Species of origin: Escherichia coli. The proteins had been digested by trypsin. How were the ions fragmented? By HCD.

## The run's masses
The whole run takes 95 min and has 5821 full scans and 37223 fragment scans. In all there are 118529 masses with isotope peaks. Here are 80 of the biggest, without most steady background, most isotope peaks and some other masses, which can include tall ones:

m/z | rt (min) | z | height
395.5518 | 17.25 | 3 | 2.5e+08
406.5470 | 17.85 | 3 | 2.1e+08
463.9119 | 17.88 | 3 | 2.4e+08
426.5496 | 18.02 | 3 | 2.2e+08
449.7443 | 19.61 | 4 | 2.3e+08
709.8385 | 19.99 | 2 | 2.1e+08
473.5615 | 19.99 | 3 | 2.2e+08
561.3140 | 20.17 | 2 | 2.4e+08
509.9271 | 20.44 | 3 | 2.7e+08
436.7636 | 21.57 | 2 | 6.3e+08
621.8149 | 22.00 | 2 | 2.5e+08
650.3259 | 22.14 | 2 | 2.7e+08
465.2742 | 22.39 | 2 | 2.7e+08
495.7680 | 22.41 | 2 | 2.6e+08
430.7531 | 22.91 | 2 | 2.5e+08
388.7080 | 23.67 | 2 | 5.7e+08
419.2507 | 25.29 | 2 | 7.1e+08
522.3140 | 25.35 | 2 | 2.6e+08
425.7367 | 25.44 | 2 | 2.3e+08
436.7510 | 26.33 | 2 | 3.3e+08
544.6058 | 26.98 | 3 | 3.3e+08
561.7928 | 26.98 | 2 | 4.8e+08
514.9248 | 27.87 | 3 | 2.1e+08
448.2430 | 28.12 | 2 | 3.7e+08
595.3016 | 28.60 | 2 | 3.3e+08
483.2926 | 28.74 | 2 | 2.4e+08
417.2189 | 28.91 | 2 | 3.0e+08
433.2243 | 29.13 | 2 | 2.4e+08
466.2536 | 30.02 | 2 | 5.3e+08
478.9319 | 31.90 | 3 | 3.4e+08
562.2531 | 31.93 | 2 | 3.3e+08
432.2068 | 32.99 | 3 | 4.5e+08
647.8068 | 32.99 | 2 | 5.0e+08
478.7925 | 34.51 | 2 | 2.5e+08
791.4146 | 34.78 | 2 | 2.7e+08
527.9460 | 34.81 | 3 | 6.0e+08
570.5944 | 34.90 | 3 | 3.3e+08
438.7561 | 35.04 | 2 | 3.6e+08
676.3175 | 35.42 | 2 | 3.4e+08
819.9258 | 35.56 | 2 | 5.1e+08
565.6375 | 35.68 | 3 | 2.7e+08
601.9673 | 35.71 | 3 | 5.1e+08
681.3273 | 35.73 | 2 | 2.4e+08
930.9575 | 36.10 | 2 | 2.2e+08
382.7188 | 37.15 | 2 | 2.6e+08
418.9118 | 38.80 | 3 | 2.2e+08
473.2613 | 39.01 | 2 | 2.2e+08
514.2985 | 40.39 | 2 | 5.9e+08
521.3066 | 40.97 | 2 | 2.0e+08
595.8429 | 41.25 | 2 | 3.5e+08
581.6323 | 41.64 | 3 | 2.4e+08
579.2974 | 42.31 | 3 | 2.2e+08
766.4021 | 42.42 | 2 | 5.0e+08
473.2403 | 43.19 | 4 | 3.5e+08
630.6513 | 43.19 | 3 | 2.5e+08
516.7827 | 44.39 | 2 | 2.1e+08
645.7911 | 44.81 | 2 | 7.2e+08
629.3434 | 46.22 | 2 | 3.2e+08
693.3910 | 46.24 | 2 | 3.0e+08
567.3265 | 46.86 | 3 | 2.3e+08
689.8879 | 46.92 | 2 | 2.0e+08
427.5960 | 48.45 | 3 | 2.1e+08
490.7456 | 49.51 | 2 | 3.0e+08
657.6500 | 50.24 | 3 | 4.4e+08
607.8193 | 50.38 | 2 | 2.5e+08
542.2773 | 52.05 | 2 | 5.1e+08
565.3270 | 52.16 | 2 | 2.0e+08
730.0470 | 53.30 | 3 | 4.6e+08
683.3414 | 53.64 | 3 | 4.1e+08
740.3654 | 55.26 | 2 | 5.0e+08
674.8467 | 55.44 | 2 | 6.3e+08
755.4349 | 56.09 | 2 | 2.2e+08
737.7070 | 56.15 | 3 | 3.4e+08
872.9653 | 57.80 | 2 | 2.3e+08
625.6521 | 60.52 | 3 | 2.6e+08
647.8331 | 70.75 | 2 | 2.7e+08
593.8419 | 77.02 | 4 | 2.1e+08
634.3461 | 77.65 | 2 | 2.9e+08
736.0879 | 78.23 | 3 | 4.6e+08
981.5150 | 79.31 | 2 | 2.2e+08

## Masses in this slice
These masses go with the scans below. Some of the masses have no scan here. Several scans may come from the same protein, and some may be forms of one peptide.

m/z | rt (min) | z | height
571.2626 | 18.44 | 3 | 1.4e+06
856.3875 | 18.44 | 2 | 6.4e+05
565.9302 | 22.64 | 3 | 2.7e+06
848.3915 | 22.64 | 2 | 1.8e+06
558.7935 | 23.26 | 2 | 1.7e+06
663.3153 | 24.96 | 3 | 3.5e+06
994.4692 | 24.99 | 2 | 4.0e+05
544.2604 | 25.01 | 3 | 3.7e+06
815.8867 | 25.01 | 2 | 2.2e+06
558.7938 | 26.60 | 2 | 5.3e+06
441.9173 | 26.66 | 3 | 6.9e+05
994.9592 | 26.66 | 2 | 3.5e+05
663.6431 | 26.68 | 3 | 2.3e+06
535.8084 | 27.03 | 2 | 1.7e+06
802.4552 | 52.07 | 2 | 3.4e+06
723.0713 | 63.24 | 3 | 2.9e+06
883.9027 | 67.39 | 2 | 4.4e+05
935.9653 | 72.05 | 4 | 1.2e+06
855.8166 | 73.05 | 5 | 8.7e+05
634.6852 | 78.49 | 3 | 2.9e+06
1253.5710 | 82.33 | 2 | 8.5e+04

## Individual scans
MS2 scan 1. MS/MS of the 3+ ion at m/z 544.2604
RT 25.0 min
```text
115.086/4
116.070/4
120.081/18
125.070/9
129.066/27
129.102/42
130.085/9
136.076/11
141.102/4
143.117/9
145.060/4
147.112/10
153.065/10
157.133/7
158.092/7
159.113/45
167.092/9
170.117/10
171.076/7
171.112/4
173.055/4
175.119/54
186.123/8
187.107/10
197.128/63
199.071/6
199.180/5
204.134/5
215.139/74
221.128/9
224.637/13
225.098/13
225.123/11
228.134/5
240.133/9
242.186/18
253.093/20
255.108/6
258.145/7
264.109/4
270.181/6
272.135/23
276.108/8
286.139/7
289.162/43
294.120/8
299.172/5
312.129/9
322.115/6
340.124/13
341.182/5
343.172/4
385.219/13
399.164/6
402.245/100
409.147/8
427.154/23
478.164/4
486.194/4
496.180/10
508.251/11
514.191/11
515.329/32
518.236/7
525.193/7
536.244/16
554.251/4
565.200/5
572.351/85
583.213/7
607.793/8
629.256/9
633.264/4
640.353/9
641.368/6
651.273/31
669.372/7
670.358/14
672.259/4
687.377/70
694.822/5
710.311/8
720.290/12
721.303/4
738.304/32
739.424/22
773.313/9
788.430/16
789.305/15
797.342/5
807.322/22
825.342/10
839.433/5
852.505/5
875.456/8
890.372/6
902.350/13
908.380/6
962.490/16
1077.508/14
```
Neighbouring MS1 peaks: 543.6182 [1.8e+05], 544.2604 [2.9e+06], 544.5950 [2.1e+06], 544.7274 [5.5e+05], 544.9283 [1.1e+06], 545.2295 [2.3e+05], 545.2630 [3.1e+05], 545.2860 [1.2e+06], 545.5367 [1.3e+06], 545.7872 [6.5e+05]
Potential peptides: {"EISSHDSSTN(deam)GLINR": "99%"}
Interpreted peaks:
- y1, 175.12
- y2, 289.16
- y3, 402.25
- y4, 515.33
- y5, 572.35
- y6, 687.38
- y7, 788.43
- y8, 875.46
- y9, 962.49
- y10, 1077.51
- y11^2, 607.79
- y13^2, 694.82
- b5, 554.25
- y1-NH3, 158.09
- y2-NH3, 272.14
- y3-NH3, 385.22
- b2-H2O, 225.12
- b5-H2O, 536.24
- b6-H2O, 651.27
- b7-H2O, 738.30
- b8-H2O, 825.34
- a2, 215.14
- int(GL-CO), 143.12
- int(N(deam)G-CO), 145.06
- int(GL), 171.11
- int(N(deam)G), 173.06
- int(SH), 225.10
- int(IN), 228.13
- int(HD), 253.09
- int(N(deam)GL), 286.14
- int(SSH-H2O), 294.12
- int(SSH), 312.13
- int(SHD-H2O), 322.12
- int(SHD), 340.12
- int(SSHD), 427.15

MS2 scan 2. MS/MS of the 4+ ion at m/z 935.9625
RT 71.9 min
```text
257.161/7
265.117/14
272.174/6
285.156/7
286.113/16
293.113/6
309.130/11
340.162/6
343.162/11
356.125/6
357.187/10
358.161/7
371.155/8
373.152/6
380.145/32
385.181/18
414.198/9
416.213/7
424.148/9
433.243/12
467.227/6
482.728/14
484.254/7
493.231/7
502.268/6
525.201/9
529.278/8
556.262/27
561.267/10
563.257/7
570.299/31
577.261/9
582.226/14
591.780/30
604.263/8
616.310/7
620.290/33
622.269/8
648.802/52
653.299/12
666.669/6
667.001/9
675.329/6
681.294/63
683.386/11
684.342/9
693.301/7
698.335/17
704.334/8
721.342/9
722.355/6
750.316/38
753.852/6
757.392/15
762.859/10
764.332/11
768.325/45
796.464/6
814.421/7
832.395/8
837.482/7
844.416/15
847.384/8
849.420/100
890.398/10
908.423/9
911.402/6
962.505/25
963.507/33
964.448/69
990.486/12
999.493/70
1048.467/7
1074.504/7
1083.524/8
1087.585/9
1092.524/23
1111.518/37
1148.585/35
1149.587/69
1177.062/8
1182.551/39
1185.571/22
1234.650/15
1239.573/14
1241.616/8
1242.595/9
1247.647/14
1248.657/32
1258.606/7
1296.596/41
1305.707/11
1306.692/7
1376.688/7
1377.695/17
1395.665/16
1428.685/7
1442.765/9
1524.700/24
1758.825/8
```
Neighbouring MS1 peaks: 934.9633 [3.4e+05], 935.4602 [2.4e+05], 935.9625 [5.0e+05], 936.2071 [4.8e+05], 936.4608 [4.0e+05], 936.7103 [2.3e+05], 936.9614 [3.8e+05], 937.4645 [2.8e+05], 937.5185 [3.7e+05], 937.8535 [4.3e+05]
Potential peptides: {"NGNVVDYQTGPIIWGEPGTN(deam)GQHAFYQLIHQGTK": "90%"}
Interpreted peaks:
- y4, 433.24
- y5, 570.30
- y6, 683.39
- y7, 796.46
- y9, 1087.59
- y10, 1234.65
- y11, 1305.71
- y12, 1442.77
- y14^2, 814.42
- y18^2, 999.49
- y18^3, 666.67
- y20^2, 1092.52
- y21^2, 1185.57
- b3, 286.11
- b4, 385.18
- b5, 484.25
- b8, 890.40
- b10, 1048.47
- b12, 1258.61
- y4-NH3, 416.21
- y18-H2O^2, 990.49
- y20-H2O^2, 1083.52
- y21-NH3^2, 1177.06
- b5-NH3, 467.23
- a4, 357.19
- int(PGTN(deam)), 371.16
- int(WGE), 373.15
- y18^3 isotope, 667.00

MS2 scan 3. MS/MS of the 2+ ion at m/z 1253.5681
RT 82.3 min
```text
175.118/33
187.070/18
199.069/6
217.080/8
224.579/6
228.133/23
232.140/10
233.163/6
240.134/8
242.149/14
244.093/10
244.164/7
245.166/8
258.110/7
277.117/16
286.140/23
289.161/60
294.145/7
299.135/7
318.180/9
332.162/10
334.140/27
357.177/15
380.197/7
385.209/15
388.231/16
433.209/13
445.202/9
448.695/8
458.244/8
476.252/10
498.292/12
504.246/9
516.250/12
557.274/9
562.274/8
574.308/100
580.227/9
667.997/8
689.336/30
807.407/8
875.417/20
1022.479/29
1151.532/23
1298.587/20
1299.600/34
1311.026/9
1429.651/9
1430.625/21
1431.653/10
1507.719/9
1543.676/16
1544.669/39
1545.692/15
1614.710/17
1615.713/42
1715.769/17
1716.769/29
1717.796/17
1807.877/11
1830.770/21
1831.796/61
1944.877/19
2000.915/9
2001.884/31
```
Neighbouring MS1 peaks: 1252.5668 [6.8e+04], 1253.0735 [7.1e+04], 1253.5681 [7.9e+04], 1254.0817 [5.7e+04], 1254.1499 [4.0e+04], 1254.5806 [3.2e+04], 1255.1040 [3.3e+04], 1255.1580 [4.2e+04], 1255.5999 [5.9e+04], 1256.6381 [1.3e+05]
Potential peptides: {"AVGEFGIDTAN(deam)MFEFWDWVGGR via the M+1 peak": "60%", "AVGEFGIDTANMFEFWDWVGGR via the M+2 peak": "30%"}
Deamidation and a 13C precursor both add about 1 Da.
Interpreted peaks, assuming the first:
- y1, 175.12
- y2, 232.14
- y3, 289.16
- y4, 388.23
- y5, 574.31
- y6, 689.34
- y7, 875.42
- y8, 1022.48
- y9, 1151.53
- y10, 1298.59
- y11, 1429.65
- y12, 1544.67
- y13, 1615.71
- y14, 1716.77
- y15, 1831.80
- y16, 1944.88
- y17, 2001.88
- b3, 228.13
- b4, 357.18
- b5, 504.25
- y5-NH3, 557.27
- a5, 476.25
- int(GE), 187.07
- int(DT), 217.08
- int(EF), 277.12
- int(VGE), 286.14
- int(FGI), 318.18
- int(GEF), 334.14
- int(VGEF), 433.21
- y10 isotope, 1299.60

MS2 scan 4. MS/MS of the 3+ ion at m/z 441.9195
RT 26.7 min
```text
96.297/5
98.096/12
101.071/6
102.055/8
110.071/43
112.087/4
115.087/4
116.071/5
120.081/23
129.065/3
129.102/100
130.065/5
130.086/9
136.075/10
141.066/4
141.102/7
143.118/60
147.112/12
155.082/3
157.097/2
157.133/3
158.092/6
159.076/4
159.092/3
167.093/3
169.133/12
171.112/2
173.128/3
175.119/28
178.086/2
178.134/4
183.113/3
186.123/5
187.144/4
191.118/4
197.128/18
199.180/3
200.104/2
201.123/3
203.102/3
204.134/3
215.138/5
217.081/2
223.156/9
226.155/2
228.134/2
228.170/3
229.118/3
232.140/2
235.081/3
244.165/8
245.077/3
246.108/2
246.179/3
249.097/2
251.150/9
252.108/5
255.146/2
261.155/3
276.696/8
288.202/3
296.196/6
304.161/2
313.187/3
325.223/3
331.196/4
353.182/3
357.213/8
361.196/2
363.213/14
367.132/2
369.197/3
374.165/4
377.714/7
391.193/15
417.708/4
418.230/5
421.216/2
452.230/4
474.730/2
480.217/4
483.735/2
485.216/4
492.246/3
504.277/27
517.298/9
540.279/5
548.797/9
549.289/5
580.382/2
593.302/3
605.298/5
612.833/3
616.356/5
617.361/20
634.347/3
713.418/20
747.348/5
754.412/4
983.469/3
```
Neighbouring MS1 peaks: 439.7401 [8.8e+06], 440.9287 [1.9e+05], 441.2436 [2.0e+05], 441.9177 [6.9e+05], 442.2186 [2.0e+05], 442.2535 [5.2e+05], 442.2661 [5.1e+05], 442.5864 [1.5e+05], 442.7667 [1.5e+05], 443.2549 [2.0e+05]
Potential peptides: {"VKLDNHLISER": "99%"}
Interpreted peaks:
- y1, 175.12
- y2, 304.16
- y3, 391.19
- y4, 504.28
- y5, 617.36
- y6, 754.41
- y6^2, 377.71
- y8^2, 492.25
- y10^2, 612.83
- b2, 228.17
- y1-NH3, 158.09
- y3-NH3, 374.17
- y6-NH3^2, 369.20
- y8-NH3^2, 483.74
- y9-NH3^2, 540.28
- int(KLD), 357.21
- int(DNH), 367.13
- int(LDNH), 480.22
- imm E, 102.06
- imm H, 110.07
- imm R-NH3, 112.09

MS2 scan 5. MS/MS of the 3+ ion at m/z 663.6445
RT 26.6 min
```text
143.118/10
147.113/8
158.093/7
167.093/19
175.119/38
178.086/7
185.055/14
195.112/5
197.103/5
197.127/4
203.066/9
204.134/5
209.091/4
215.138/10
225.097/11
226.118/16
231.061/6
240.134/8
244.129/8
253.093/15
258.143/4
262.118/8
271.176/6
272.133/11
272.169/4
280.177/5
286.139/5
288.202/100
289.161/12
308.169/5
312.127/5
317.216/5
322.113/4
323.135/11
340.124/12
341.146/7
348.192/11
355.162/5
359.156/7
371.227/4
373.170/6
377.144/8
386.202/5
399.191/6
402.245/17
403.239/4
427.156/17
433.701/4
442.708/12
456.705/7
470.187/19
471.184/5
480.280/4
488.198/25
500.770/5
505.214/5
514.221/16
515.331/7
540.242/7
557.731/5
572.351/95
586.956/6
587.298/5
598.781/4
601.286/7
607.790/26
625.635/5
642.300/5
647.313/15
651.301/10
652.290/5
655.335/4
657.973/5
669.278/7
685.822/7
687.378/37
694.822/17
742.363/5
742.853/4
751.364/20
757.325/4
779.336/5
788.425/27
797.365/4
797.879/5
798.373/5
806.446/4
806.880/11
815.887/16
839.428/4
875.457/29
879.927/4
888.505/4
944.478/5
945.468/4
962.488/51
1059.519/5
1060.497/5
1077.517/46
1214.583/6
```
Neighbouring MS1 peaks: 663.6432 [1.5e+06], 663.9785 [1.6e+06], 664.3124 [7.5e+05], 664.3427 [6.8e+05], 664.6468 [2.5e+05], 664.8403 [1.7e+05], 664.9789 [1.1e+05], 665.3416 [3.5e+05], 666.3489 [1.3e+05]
Compared with scan 1, the neutral mass is about 358.15 Da heavier. Shared peaks include that scan's y5, y6, y7, y8, y9, y10, y11^2 and y13^2.
Potential peptides: {"DDKEISSHDSSTN(deam)GLINR": "99%"}
Interpreted peaks:
- y1, 175.12
- y2, 289.16
- y3, 402.25
- y4, 515.33
- y5, 572.35
- y6, 687.38
- y7, 788.43
- y8, 875.46
- y9, 962.49
- y10, 1077.52
- y11, 1214.58
- y11^2, 607.79
- y12^2, 651.30
- y13^2, 694.82
- y14^2, 751.36
- y15^2, 815.89
- y16^2, 879.93
- y16^3, 586.96
- b2, 231.06
- b3, 359.16
- b4, 488.20
- b5, 601.29
- b8^2, 456.71
- b9^2, 514.22
- b10^2, 557.73
- y1-NH3, 158.09
- y2-NH3, 272.13
- y7-NH3^2, 386.20
- y9-H2O, 944.48
- y9-NH3, 945.47
- y10-NH3, 1060.50
- y11-H2O^2, 598.78
- y12-H2O^2, 642.30
- y13-H2O^2, 685.82
- y14-H2O^2, 742.36
- y14-NH3^2, 742.85
- y15-H2O^2, 806.88
- b3-H2O, 341.15
- b4-H2O, 470.19
- b9-H2O^2, 505.21
- a2, 203.07
- prec-NH3^3, 657.97
- int(SH-CO), 197.10
- int(SH), 225.10
- int(KE-H2O), 240.13
- int(DK), 244.13
- int(HD), 253.09
- int(KE), 258.14
- int(N(deam)GL), 286.14
- int(SHD-H2O), 322.11
- int(SHD), 340.12
- int(DKE-H2O), 355.16
- int(KEI), 371.23
- int(DKE), 373.17
- int(SSHD), 427.16

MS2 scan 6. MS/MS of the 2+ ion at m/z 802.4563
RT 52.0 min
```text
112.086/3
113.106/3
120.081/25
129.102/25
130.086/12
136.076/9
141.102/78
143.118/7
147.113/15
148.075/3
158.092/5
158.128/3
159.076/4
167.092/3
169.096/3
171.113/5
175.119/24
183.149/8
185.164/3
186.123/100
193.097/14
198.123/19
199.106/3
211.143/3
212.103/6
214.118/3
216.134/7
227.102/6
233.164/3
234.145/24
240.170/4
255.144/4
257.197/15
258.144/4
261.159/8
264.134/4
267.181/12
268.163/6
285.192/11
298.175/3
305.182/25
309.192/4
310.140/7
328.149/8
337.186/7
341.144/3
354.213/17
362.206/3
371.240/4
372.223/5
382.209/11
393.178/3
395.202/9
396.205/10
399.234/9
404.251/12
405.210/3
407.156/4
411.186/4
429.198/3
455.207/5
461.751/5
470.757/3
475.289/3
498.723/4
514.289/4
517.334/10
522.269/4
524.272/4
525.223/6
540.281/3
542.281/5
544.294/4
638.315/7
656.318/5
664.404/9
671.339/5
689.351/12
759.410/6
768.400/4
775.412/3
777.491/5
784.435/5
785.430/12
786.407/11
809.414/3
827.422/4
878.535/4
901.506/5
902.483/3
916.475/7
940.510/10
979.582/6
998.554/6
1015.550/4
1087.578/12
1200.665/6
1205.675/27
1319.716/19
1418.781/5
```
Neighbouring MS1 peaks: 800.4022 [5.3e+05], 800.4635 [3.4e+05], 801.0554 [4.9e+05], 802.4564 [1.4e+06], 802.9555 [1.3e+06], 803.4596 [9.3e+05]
Potential peptides: {"(cam)-KVNPETTLFLVASK": "70%", "K(cam)VNPETTLFLVASK": "15%"}
The doubt is over which residue is modified.
Interpreted peaks, assuming the first:
- y1, 147.11
- y2, 234.15
- y3, 305.18
- y4, 404.25
- y5, 517.33
- y6, 664.40
- y7, 777.49
- y8, 878.54
- y9, 979.58
- y11, 1205.68
- y12, 1319.72
- y13, 1418.78
- b1, 186.12
- b2, 285.19
- b3, 399.23
- b7, 827.42
- b8, 940.51
- b8^2, 470.76
- b9, 1087.58
- b9^2, 544.29
- b10, 1200.67
- y1-H2O, 129.10
- y1-NH3, 130.09
- y2-H2O, 216.13
- b2-H2O, 267.18
- b2-NH3, 268.16
- b3-NH3, 382.21
- b7-H2O, 809.41
- b7-H2O^2, 405.21
- b8-H2O^2, 461.75
- a1, 158.13
- a2, 257.20
- a3, 371.24
- int(VA-CO), 143.12
- int(AS), 159.08
- int(VA), 171.11
- int(PE-CO), 199.11
- int(NP), 212.10
- int(VN), 214.12
- int(PE), 227.10
- int(LF-CO), 233.16
- int(VAS), 258.14
- int(LF), 261.16
- int(PET-H2O), 310.14
- int(PET), 328.15
- int(NPE), 341.14
- int(TLF), 362.21
- int(PETT), 429.20
- int(TLFL), 475.29
- int(PETTL), 542.28
- int(PETTLF), 689.35
- imm F, 120.08

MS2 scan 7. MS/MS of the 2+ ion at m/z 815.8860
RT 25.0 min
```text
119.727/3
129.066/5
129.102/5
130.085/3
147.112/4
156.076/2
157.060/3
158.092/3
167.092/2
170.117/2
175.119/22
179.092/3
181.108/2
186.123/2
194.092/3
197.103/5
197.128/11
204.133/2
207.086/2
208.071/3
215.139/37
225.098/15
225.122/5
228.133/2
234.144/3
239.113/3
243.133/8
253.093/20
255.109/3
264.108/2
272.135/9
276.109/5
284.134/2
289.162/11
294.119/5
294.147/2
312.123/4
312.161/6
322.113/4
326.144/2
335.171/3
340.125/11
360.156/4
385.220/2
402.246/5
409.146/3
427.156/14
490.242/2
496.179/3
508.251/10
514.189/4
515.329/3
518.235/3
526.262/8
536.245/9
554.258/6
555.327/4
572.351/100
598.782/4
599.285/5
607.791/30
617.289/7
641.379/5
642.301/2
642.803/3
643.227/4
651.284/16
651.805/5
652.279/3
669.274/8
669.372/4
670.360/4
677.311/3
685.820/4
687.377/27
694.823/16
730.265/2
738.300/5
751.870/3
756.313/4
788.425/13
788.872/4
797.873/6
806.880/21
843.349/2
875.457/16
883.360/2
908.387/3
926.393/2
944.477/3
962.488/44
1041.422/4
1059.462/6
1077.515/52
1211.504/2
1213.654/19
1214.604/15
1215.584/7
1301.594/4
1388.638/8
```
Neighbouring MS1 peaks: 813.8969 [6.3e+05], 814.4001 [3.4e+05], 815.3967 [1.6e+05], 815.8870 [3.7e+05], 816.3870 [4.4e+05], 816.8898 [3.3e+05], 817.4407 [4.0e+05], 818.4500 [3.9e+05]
Same neutral mass as scan 1, at another charge and at about the same time. The peaks in common include scan 1's y5, y6, y7, y8, y9, y10, y11^2 and y13^2.
Potential peptides: {"EISSHDSSTN(deam)GLINR": "99%"}
Interpreted peaks:
- y1, 175.12
- y2, 289.16
- y3, 402.25
- y4, 515.33
- y5, 572.35
- y6, 687.38
- y7, 788.43
- y8, 875.46
- y9, 962.49
- y10, 1077.52
- y11^2, 607.79
- y12, 1301.59
- y13, 1388.64
- y13^2, 694.82
- b2, 243.13
- b5, 554.26
- b7, 756.31
- b8, 843.35
- y1-NH3, 158.09
- y2-NH3, 272.14
- y3-NH3, 385.22
- y5-NH3, 555.33
- y9-H2O, 944.48
- y11-H2O^2, 598.78
- y12-H2O^2, 642.30
- y13-H2O^2, 685.82
- b2-H2O, 225.12
- b5-H2O, 536.25
- b7-H2O, 738.30
- a2, 215.14
- a5, 526.26
- prec-H2O^2, 806.88
- int(SH-CO), 197.10
- int(SH-H2O), 207.09
- int(SH), 225.10
- int(IN), 228.13
- int(HD), 253.09
- int(SHD-H2O), 322.11
- int(SHD), 340.13
- int(SSHD), 427.16
- y11-H2O^2 isotope, 599.29
- y12-H2O^2 isotope, 642.80

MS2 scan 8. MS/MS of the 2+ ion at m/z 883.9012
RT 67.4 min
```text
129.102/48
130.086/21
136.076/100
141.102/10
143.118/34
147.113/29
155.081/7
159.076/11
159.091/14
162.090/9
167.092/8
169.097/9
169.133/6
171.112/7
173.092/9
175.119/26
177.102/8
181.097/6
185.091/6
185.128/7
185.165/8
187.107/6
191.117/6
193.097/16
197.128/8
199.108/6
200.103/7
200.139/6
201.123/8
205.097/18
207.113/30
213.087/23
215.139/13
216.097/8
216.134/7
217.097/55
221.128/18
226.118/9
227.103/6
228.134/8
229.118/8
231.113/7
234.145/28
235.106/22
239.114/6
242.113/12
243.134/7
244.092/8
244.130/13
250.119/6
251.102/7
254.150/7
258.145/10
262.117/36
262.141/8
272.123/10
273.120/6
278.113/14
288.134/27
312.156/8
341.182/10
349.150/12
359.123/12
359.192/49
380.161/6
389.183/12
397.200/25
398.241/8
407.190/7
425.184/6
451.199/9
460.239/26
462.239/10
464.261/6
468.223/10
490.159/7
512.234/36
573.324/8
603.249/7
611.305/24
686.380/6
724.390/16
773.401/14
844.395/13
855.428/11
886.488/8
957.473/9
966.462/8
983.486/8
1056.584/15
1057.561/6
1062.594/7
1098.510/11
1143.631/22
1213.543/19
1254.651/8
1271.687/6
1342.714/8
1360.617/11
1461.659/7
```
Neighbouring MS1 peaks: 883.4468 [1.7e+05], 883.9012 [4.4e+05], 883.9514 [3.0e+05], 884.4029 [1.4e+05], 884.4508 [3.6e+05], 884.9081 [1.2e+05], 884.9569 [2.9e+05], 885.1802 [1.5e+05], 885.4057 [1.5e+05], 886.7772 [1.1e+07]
Potential peptides: {"FSATFDDQMLVDYSK": "99%"}
Interpreted peaks:
- y1, 147.11
- y2, 234.15
- y4, 512.23
- y5, 611.31
- y6, 724.39
- y7, 855.43
- y8, 983.49
- y9, 1098.51
- y10, 1213.54
- y11, 1360.62
- y12, 1461.66
- b2, 235.11
- b4, 407.19
- y1-H2O, 129.10
- y1-NH3, 130.09
- y2-H2O, 216.13
- y8-NH3, 966.46
- b2-H2O, 217.10
- b3-H2O, 288.13
- b4-H2O, 389.18
- a2, 207.11
- int(DDQM), 490.16
- imm Y, 136.08
Looks chimeric with: FGGYAQSGLLAEITPDK/2 at m/z 883.95, with b2 205.10, b3 262.12, y2 262.14, y3 359.19, b4 425.18, y4 460.24, y5 573.32, y7 773.40, y8 886.49, y11 1143.63, y12 1271.69, y13 1342.71

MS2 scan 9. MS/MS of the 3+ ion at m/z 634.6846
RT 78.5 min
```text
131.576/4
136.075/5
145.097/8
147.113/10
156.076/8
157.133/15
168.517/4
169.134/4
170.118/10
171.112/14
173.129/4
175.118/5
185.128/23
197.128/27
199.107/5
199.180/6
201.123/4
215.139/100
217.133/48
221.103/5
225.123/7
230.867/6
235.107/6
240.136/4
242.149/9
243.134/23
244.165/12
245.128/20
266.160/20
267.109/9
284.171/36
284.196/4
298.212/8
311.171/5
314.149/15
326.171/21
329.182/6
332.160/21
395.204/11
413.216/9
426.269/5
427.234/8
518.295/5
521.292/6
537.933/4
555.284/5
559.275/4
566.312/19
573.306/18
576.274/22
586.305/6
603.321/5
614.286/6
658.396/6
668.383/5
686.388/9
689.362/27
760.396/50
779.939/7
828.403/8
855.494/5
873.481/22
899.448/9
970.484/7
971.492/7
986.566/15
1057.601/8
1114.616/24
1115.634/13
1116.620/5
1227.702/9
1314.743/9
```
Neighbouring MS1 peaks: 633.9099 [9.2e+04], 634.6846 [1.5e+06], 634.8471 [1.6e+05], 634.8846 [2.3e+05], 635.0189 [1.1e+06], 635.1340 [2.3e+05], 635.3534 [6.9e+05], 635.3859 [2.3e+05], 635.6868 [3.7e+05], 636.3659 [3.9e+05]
Potential peptides: {"EITPFSLGALIALYEHK": "99%"}
Interpreted peaks:
- y1, 147.11
- y2, 284.17
- y3, 413.22
- y4, 576.27
- y5, 689.36
- y6, 760.40
- y7, 873.48
- y8, 986.57
- y9, 1057.60
- y10, 1114.62
- y11, 1227.70
- y12, 1314.74
- y14^2, 779.94
- b2, 243.13
- y2-H2O, 266.16
- y3-H2O, 395.20
- b2-H2O, 225.12
- b3-H2O, 326.17
- a2, 215.14
- int(AL-CO), 157.13
- int(LG), 171.11
- int(SL-CO), 173.13
- int(AL), 185.13
- int(TP), 199.11
- int(SL), 201.12
- int(PF-CO), 217.13
- int(FS), 235.11
- int(LGA), 242.15
- int(PF), 245.13
- int(EH), 267.11
- int(ALI), 298.21
- int(PFS-H2O), 314.15
- int(SLGA), 329.18
- int(PFS), 332.16
- int(PFSLGA), 573.31
- imm Y, 136.08

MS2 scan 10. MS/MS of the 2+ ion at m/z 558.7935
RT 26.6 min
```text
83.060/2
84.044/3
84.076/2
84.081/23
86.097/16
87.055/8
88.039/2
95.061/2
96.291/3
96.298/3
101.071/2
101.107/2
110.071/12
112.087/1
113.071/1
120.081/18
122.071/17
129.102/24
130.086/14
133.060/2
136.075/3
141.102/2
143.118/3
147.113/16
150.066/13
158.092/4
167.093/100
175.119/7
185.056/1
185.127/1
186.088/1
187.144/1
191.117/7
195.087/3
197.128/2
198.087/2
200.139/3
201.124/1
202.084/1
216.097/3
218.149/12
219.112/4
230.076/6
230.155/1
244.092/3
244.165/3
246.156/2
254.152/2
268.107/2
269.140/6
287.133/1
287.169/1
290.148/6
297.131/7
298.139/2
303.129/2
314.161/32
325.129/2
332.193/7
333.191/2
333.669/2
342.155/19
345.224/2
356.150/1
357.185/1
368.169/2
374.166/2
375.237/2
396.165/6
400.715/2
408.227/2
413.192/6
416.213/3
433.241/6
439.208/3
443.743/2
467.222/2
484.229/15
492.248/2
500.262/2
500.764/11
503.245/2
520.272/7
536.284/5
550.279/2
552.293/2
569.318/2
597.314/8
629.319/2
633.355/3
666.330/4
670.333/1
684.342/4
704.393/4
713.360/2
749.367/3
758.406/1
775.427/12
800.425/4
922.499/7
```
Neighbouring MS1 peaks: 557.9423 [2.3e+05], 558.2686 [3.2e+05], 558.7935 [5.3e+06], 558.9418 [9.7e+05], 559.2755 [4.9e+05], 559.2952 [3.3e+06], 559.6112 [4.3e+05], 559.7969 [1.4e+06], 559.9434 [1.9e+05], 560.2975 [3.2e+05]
Potential peptides: {"(cam)-HFAALSTNAK": "65%", "H(cam)FAALSTNAK": "25%"}
The doubt is over which residue is modified.
Interpreted peaks, assuming the first:
- y1, 147.11
- y2, 218.15
- y3, 332.19
- y4, 433.24
- y5, 520.27
- y6, 633.36
- y7, 704.39
- y8, 775.43
- y9, 922.50
- b1, 195.09
- b2, 342.16
- b3, 413.19
- b4, 484.23
- b5, 597.31
- b6, 684.34
- y1-H2O, 129.10
- y1-NH3, 130.09
- y2-H2O, 200.14
- y2-NH3, 201.12
- y4-NH3, 416.21
- y5-NH3, 503.25
- y8-NH3, 758.41
- b6-H2O, 666.33
- b6-H2O^2, 333.67
- a1, 167.09
- a2, 314.16
- a5, 569.32
- prec-NH3^2, 550.28
- int(NA-CO), 158.09
- int(AL), 185.13
- int(NA), 186.09
- int(FA-CO), 191.12
- int(TN-H2O), 198.09
- int(TN), 216.10
- int(FA), 219.11
- int(TNA), 287.13
- int(FAA), 290.15
- int(STN), 303.13
- int(STNA), 374.17
- imm K-NH3, 84.08
- imm L/I, 86.10
- imm N, 87.06
- imm K, 101.11
- imm H, 110.07
- imm F, 120.08

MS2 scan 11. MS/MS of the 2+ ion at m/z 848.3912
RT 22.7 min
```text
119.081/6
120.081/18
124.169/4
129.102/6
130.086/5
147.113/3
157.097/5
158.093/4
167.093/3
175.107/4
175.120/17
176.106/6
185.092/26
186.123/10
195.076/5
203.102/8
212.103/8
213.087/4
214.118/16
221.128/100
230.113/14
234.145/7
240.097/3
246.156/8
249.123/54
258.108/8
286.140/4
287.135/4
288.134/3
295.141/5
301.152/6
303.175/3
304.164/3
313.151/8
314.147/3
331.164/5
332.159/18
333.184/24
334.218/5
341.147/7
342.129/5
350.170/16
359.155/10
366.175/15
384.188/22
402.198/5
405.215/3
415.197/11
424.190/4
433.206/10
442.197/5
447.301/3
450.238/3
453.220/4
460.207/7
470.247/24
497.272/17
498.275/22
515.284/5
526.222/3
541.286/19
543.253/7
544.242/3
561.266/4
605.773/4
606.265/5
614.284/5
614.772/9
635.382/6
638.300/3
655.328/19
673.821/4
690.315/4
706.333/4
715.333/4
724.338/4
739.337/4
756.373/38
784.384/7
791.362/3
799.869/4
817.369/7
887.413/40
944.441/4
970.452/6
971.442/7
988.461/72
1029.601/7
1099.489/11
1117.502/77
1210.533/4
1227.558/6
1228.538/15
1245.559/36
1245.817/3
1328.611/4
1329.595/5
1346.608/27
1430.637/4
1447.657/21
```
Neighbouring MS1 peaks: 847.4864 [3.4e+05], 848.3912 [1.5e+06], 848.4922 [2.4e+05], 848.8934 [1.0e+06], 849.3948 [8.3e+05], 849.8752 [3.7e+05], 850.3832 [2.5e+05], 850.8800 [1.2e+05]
Potential peptides: {"TFTTQETMTNAHSAR": "99%"}
Interpreted peaks:
- y1, 175.12
- y2, 246.16
- y3, 333.18
- y4, 470.25
- y5, 541.29
- y6, 655.33
- y7, 756.37
- y8, 887.41
- y9, 988.46
- y10, 1117.50
- y11, 1245.56
- y12, 1346.61
- y13, 1447.66
- y13^2, 724.34
- b2, 249.12
- b3, 350.17
- y1-NH3, 158.09
- y4-NH3, 453.22
- y6-NH3, 638.30
- y9-H2O, 970.45
- y9-NH3, 971.44
- y10-H2O, 1099.49
- y11-H2O, 1227.56
- y11-NH3, 1228.54
- y11-H2O^2, 614.28
- y11-NH3^2, 614.77
- y12-H2O, 1328.61
- y12-NH3, 1329.60
- y13-NH3, 1430.64
- y13-H2O^2, 715.33
- b3-H2O, 332.16
- b4-H2O, 433.21
- b5-H2O, 561.27
- b6-H2O, 690.32
- b7-H2O, 791.36
- a2, 221.13
- int(TT-CO), 175.11
- int(TT-H2O), 185.09
- int(TT), 203.10
- int(TQ-H2O), 212.10
- int(TQ), 230.11
- int(QE-H2O), 240.10
- int(QE), 258.11
- int(TNA), 287.14
- int(TQE-H2O), 341.15
- int(TQE), 359.16
- int(TNAH), 424.19
- imm F, 120.08

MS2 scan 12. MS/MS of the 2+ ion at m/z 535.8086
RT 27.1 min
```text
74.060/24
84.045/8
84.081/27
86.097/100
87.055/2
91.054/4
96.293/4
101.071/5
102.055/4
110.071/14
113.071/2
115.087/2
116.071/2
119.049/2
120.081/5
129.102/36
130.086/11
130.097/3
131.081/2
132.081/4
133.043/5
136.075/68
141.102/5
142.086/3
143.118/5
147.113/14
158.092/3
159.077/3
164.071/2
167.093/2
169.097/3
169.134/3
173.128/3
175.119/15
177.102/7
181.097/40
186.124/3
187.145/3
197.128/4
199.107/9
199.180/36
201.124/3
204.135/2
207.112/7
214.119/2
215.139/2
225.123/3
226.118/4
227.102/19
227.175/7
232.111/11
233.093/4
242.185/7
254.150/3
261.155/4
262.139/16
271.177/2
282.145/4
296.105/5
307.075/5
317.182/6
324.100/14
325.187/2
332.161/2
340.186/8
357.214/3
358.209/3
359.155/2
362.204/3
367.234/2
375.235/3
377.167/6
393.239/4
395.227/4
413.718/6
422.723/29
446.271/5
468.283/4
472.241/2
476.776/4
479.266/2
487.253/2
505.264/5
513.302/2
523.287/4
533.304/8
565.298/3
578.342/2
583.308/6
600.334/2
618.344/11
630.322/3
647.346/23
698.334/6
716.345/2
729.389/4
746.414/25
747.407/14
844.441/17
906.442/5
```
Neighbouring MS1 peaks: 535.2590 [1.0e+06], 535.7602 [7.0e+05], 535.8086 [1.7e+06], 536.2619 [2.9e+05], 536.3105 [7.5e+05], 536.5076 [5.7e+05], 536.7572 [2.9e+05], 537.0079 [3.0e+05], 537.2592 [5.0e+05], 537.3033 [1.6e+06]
Potential peptides: {"ILPELKDDK": "99%"}
Interpreted peaks:
- y1, 147.11
- y2, 262.14
- y3, 377.17
- y4, 505.26
- y5, 618.34
- y7, 844.44
- y7^2, 422.72
- y8^2, 479.27
- b2, 227.18
- y1-H2O, 129.10
- y1-NH3, 130.09
- y3-H2O, 359.16
- y4-H2O, 487.25
- y5-H2O, 600.33
- y7-H2O^2, 413.72
- a2, 199.18
- int(LPE), 340.19
- int(LKD), 357.21
- int(PELK), 468.28
- int(LKDD), 472.24
- int(PELKD), 583.31
- int(PELKDD), 698.33
- imm E-H2O, 84.05
- imm K-NH3, 84.08
- imm L/I, 86.10
- imm E, 102.06

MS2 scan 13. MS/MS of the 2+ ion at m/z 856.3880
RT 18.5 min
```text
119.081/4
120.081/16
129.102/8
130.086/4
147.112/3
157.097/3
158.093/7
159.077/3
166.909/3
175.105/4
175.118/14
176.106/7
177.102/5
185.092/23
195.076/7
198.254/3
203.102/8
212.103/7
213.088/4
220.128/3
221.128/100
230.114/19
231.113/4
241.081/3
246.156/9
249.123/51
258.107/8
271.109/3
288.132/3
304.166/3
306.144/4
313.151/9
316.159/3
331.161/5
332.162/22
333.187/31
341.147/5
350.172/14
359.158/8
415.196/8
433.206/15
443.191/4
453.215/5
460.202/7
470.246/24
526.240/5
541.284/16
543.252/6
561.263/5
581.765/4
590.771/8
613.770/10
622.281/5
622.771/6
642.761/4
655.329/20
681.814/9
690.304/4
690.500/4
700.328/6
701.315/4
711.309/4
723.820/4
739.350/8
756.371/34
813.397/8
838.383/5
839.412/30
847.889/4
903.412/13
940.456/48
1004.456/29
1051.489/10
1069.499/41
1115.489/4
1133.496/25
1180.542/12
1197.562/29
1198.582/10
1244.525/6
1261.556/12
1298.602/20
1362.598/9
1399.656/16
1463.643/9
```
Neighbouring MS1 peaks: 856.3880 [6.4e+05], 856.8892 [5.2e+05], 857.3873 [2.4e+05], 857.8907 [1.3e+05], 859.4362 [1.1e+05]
Compared with scan 11, this peptide measures about 15.99 Da heavier. Recurring here: scan 11's b3, y1, y2, y3, y4, y5, y6 and y7. Shifted by that mass: that scan's y8 to 903.41, y9 to 1004.46, y10 to 1133.50, y11 to 1261.56, y12 to 1362.60.
Potential peptides: {"TFTTQETM(ox)TNAHSAR": "99%"}
Interpreted peaks:
- y1, 175.12
- y2, 246.16
- y3, 333.19
- y4, 470.25
- y5, 541.28
- y6, 655.33
- y7, 756.37
- y8, 903.41
- y9, 1004.46
- y10, 1133.50
- y11, 1261.56
- y12, 1362.60
- y12^2, 681.81
- y13, 1463.64
- b2, 249.12
- b3, 350.17
- b12^2, 690.30
- y1-NH3, 158.09
- y3-NH3, 316.16
- y4-NH3, 453.22
- y7-NH3, 739.35
- y8-CH4SO, 839.41
- y9-CH4SO, 940.46
- y10-CH4SO, 1069.50
- y10-H2O, 1115.49
- y11-CH4SO, 1197.56
- y11-NH3, 1244.53
- y11-H2O^2, 622.28
- y11-NH3^2, 622.77
- y12-CH4SO, 1298.60
- y13-CH4SO, 1399.66
- y13-NH3^2, 723.82
- b2-H2O, 231.11
- b3-H2O, 332.16
- b4-H2O, 433.21
- b5-H2O, 561.26
- a2, 221.13
- int(SA), 159.08
- int(TT-CO), 175.11
- int(TT-H2O), 185.09
- int(TT), 203.10
- int(TQ-H2O), 212.10
- int(TQ), 230.11
- int(QE), 258.11
- int(TTQ-H2O), 313.15
- int(TTQ), 331.16
- int(TQE-H2O), 341.15
- int(TQE), 359.16
- int(TTQE), 460.20
- imm F, 120.08

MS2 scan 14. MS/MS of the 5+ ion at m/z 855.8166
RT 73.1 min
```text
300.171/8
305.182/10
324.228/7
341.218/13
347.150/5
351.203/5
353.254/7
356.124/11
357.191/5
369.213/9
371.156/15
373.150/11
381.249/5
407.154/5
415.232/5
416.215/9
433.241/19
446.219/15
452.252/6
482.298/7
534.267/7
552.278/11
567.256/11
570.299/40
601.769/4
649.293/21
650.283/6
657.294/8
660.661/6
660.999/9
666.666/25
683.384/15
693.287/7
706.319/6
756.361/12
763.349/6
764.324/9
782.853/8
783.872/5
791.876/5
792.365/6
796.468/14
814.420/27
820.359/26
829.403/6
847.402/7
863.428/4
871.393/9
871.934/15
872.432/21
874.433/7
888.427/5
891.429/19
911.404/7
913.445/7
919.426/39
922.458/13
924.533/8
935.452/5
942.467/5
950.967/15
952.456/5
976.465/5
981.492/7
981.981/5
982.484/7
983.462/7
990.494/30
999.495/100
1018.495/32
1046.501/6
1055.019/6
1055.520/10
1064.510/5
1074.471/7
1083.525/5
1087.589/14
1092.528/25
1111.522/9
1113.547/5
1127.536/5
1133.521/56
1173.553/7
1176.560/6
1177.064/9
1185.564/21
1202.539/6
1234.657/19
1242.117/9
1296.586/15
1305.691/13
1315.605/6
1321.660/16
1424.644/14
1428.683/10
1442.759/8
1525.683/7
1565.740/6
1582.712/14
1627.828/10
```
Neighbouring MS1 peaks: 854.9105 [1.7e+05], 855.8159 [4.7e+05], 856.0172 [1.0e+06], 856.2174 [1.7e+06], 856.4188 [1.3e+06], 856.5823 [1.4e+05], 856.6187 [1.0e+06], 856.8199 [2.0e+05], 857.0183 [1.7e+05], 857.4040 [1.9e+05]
Potential peptides: {"YVDRN(deam)GNVVDYQTGPIIWGEPGTNGQHAFYQLIHQGTK via the M+1 peak": "90%"}
Interpreted peaks:
- y3, 305.18
- y4, 433.24
- y5, 570.30
- y6, 683.38
- y7, 796.47
- y8, 924.53
- y9, 1087.59
- y10, 1234.66
- y11, 1305.69
- y12, 1442.76
- y14, 1627.83
- y14^2, 814.42
- b4, 534.27
- b5, 649.29
- b6, 706.32
- b7, 820.36
- b8, 919.43
- b9, 1018.50
- b10, 1133.52
- b11, 1296.59
- b12, 1424.64
- b13, 1525.68
- b13^2, 763.35
- b14, 1582.71
- b18^2, 1046.50
- y4-H2O, 415.23
- y4-NH3, 416.22
- y16-NH3^2, 913.45
- y18-NH3^2, 990.49
- y19-NH3^2, 1055.02
- y20-NH3^2, 1083.53
- y21-NH3^2, 1176.56
- b14-H2O^2, 782.85
- b24-NH3^2, 1315.61
- a7, 792.37
- a8, 891.43
- int(IW), 300.17
- int(PII), 324.23
- int(IWG), 357.19
- int(TGPI), 369.21
- int(WGE), 373.15
- int(GPII), 381.25
- int(DYQ), 407.15
- int(FYQL), 552.28
- y19-NH3^2 isotope, 1055.52
- y21-NH3^2 isotope, 1177.06

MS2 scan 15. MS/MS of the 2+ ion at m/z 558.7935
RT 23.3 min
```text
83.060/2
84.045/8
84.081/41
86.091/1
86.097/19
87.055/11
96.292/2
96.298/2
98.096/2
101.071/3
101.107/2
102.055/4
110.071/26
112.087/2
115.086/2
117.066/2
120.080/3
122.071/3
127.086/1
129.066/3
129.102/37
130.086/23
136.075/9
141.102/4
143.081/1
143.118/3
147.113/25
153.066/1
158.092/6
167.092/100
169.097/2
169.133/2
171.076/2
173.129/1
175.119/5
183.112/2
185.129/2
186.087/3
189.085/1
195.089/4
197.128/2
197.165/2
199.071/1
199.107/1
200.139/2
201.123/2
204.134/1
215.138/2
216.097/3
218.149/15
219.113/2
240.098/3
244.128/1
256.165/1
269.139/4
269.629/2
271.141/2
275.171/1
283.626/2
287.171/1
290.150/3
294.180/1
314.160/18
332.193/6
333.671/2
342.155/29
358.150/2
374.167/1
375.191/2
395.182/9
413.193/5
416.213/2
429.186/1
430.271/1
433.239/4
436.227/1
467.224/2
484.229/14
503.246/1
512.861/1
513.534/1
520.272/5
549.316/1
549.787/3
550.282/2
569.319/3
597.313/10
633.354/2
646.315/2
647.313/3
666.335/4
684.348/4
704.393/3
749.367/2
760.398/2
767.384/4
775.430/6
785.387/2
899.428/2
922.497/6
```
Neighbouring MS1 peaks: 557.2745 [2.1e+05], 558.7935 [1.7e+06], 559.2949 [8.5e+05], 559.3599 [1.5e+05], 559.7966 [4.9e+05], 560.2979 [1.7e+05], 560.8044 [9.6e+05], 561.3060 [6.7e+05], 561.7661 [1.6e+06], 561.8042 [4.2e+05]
Potential peptides: {"(cam)-HFAALSTNAK": "65%", "H(cam)FAALSTNAK": "25%"}
The doubt is over which residue is modified.
Interpreted peaks, assuming the first:
- y1, 147.11
- y2, 218.15
- y3, 332.19
- y4, 433.24
- y5, 520.27
- y6, 633.35
- y7, 704.39
- y8, 775.43
- y9, 922.50
- b1, 195.09
- b2, 342.16
- b3, 413.19
- b4, 484.23
- b5, 597.31
- b6, 684.35
- b7, 785.39
- b8, 899.43
- y1-H2O, 129.10
- y1-NH3, 130.09
- y2-H2O, 200.14
- y2-NH3, 201.12
- y4-NH3, 416.21
- y5-NH3, 503.25
- b3-H2O, 395.18
- b6-H2O, 666.34
- b6-H2O^2, 333.67
- b7-H2O, 767.38
- a1, 167.09
- a2, 314.16
- a5, 569.32
- prec-H2O^2, 549.79
- prec-NH3^2, 550.28
- int(AA-CO), 115.09
- int(AA), 143.08
- int(NA-CO), 158.09
- int(ST-H2O), 171.08
- int(AL), 185.13
- int(NA), 186.09
- int(ST), 189.09
- int(TN), 216.10
- int(FA), 219.11
- int(AAL), 256.17
- int(FAA), 290.15
- int(STNA), 374.17
- imm K-NH3, 84.08
- imm L/I, 86.10
- imm N, 87.06
- imm K, 101.11
- imm H, 110.07
- imm F, 120.08

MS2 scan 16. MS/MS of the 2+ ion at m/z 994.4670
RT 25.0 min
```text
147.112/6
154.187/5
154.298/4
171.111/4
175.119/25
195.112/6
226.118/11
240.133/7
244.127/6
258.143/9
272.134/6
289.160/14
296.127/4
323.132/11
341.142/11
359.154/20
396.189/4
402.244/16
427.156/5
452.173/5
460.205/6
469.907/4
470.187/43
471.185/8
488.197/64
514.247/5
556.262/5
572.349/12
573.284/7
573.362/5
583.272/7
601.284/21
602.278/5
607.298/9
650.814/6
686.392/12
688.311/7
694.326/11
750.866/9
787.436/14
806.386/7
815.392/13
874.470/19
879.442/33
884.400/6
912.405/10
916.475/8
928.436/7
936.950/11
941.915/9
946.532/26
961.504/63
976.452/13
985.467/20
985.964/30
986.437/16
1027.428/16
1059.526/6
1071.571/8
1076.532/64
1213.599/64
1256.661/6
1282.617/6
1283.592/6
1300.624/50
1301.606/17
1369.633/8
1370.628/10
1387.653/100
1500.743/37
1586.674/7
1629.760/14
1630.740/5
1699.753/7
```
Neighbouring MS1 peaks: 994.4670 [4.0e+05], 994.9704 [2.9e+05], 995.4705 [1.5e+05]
Compared with scan 5, this peptide measures about 0.99 Da lighter. The peaks in common include scan 5's b3, b4, b5, y1, y2, y3 and y5. Moved by the same mass: that scan's y6 to 686.39, y7 to 787.44, y8 to 874.47, y9 to 961.50, y10 to 1076.53.
Potential peptides: {"DDKEISSHDSSTNGLINR": "99%"}
Interpreted peaks:
- y1, 175.12
- y2, 289.16
- y3, 402.24
- y5, 572.35
- y6, 686.39
- y7, 787.44
- y8, 874.47
- y9, 961.50
- y10, 1076.53
- y11, 1213.60
- y11^2, 607.30
- y12, 1300.62
- y12^2, 650.81
- y13, 1387.65
- y13^2, 694.33
- y14, 1500.74
- y14^2, 750.87
- y15, 1629.76
- y15^2, 815.39
- y16^2, 879.44
- y17^2, 936.95
- b3, 359.15
- b4, 488.20
- b5, 601.28
- b6, 688.31
- b8, 912.41
- b9, 1027.43
- b15, 1586.67
- b16, 1699.75
- y2-NH3, 272.13
- y12-H2O, 1282.62
- y12-NH3, 1283.59
- y13-H2O, 1369.63
- y13-NH3, 1370.63
- y15-H2O^2, 806.39
- y17-NH3^2, 928.44
- b3-H2O, 341.14
- b4-H2O, 470.19
- b5-H2O, 583.27
- a4, 460.21
- a5, 573.28
- prec-H2O^2, 985.47
- prec-NH3^2, 985.96
- int(GL), 171.11
- int(KE-H2O), 240.13
- int(DK), 244.13
- int(KE), 258.14
- int(SSHD), 427.16

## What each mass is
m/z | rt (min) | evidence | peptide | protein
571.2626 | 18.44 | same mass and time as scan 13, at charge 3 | TFTTQETM(ox)TNAHSAR | pgi
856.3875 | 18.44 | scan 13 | TFTTQETM(ox)TNAHSAR | pgi
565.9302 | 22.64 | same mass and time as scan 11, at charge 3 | TFTTQETMTNAHSAR | pgi
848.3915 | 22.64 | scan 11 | TFTTQETMTNAHSAR | pgi
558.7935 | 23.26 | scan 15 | (cam)-HFAALSTNAK (site uncertain) | pgi
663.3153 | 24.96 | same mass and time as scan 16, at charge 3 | DDKEISSHDSSTNGLINR | pgi
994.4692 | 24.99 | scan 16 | DDKEISSHDSSTNGLINR | pgi
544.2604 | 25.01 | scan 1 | EISSHDSSTN(deam)GLINR | pgi
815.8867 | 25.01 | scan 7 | EISSHDSSTN(deam)GLINR | pgi
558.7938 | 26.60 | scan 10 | (cam)-HFAALSTNAK (site uncertain) | pgi
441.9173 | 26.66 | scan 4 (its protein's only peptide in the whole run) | VKLDNHLISER | ycjG (rests on one peptide)
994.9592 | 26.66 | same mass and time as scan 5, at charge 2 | DDKEISSHDSSTN(deam)GLINR | pgi
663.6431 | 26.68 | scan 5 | DDKEISSHDSSTN(deam)GLINR | pgi
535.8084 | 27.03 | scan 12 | ILPELKDDK | pgi
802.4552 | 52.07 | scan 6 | (cam)-KVNPETTLFLVASK (site uncertain) | pgi
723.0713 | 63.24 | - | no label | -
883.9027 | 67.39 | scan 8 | FSATFDDQMLVDYSK | pgi
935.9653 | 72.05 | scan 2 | NGNVVDYQTGPIIWGEPGTN(deam)GQHAFYQLIHQGTK | pgi
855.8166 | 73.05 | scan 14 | YVDRN(deam)GNVVDYQTGPIIWGEPGTNGQHAFYQLIHQGTK via the M+1 peak | pgi
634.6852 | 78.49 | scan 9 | EITPFSLGALIALYEHK | pgi
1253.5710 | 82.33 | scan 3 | AVGEFGIDTAN(deam)MFEFWDWVGGR via the M+1 peak (uncertain) | pgi

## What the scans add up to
- Scans 1, 2, 3, 5, 6, 7, 8, 9, 10, 11, 12, 13, 14, 15 and 16: 11 peptides of Glucose-6-phosphate isomerase (pgi, P0A6T2). These scans cover residues 41-55, 195-223, 239-270, 360-397, 476-492 and 520-543 of its 549 residues.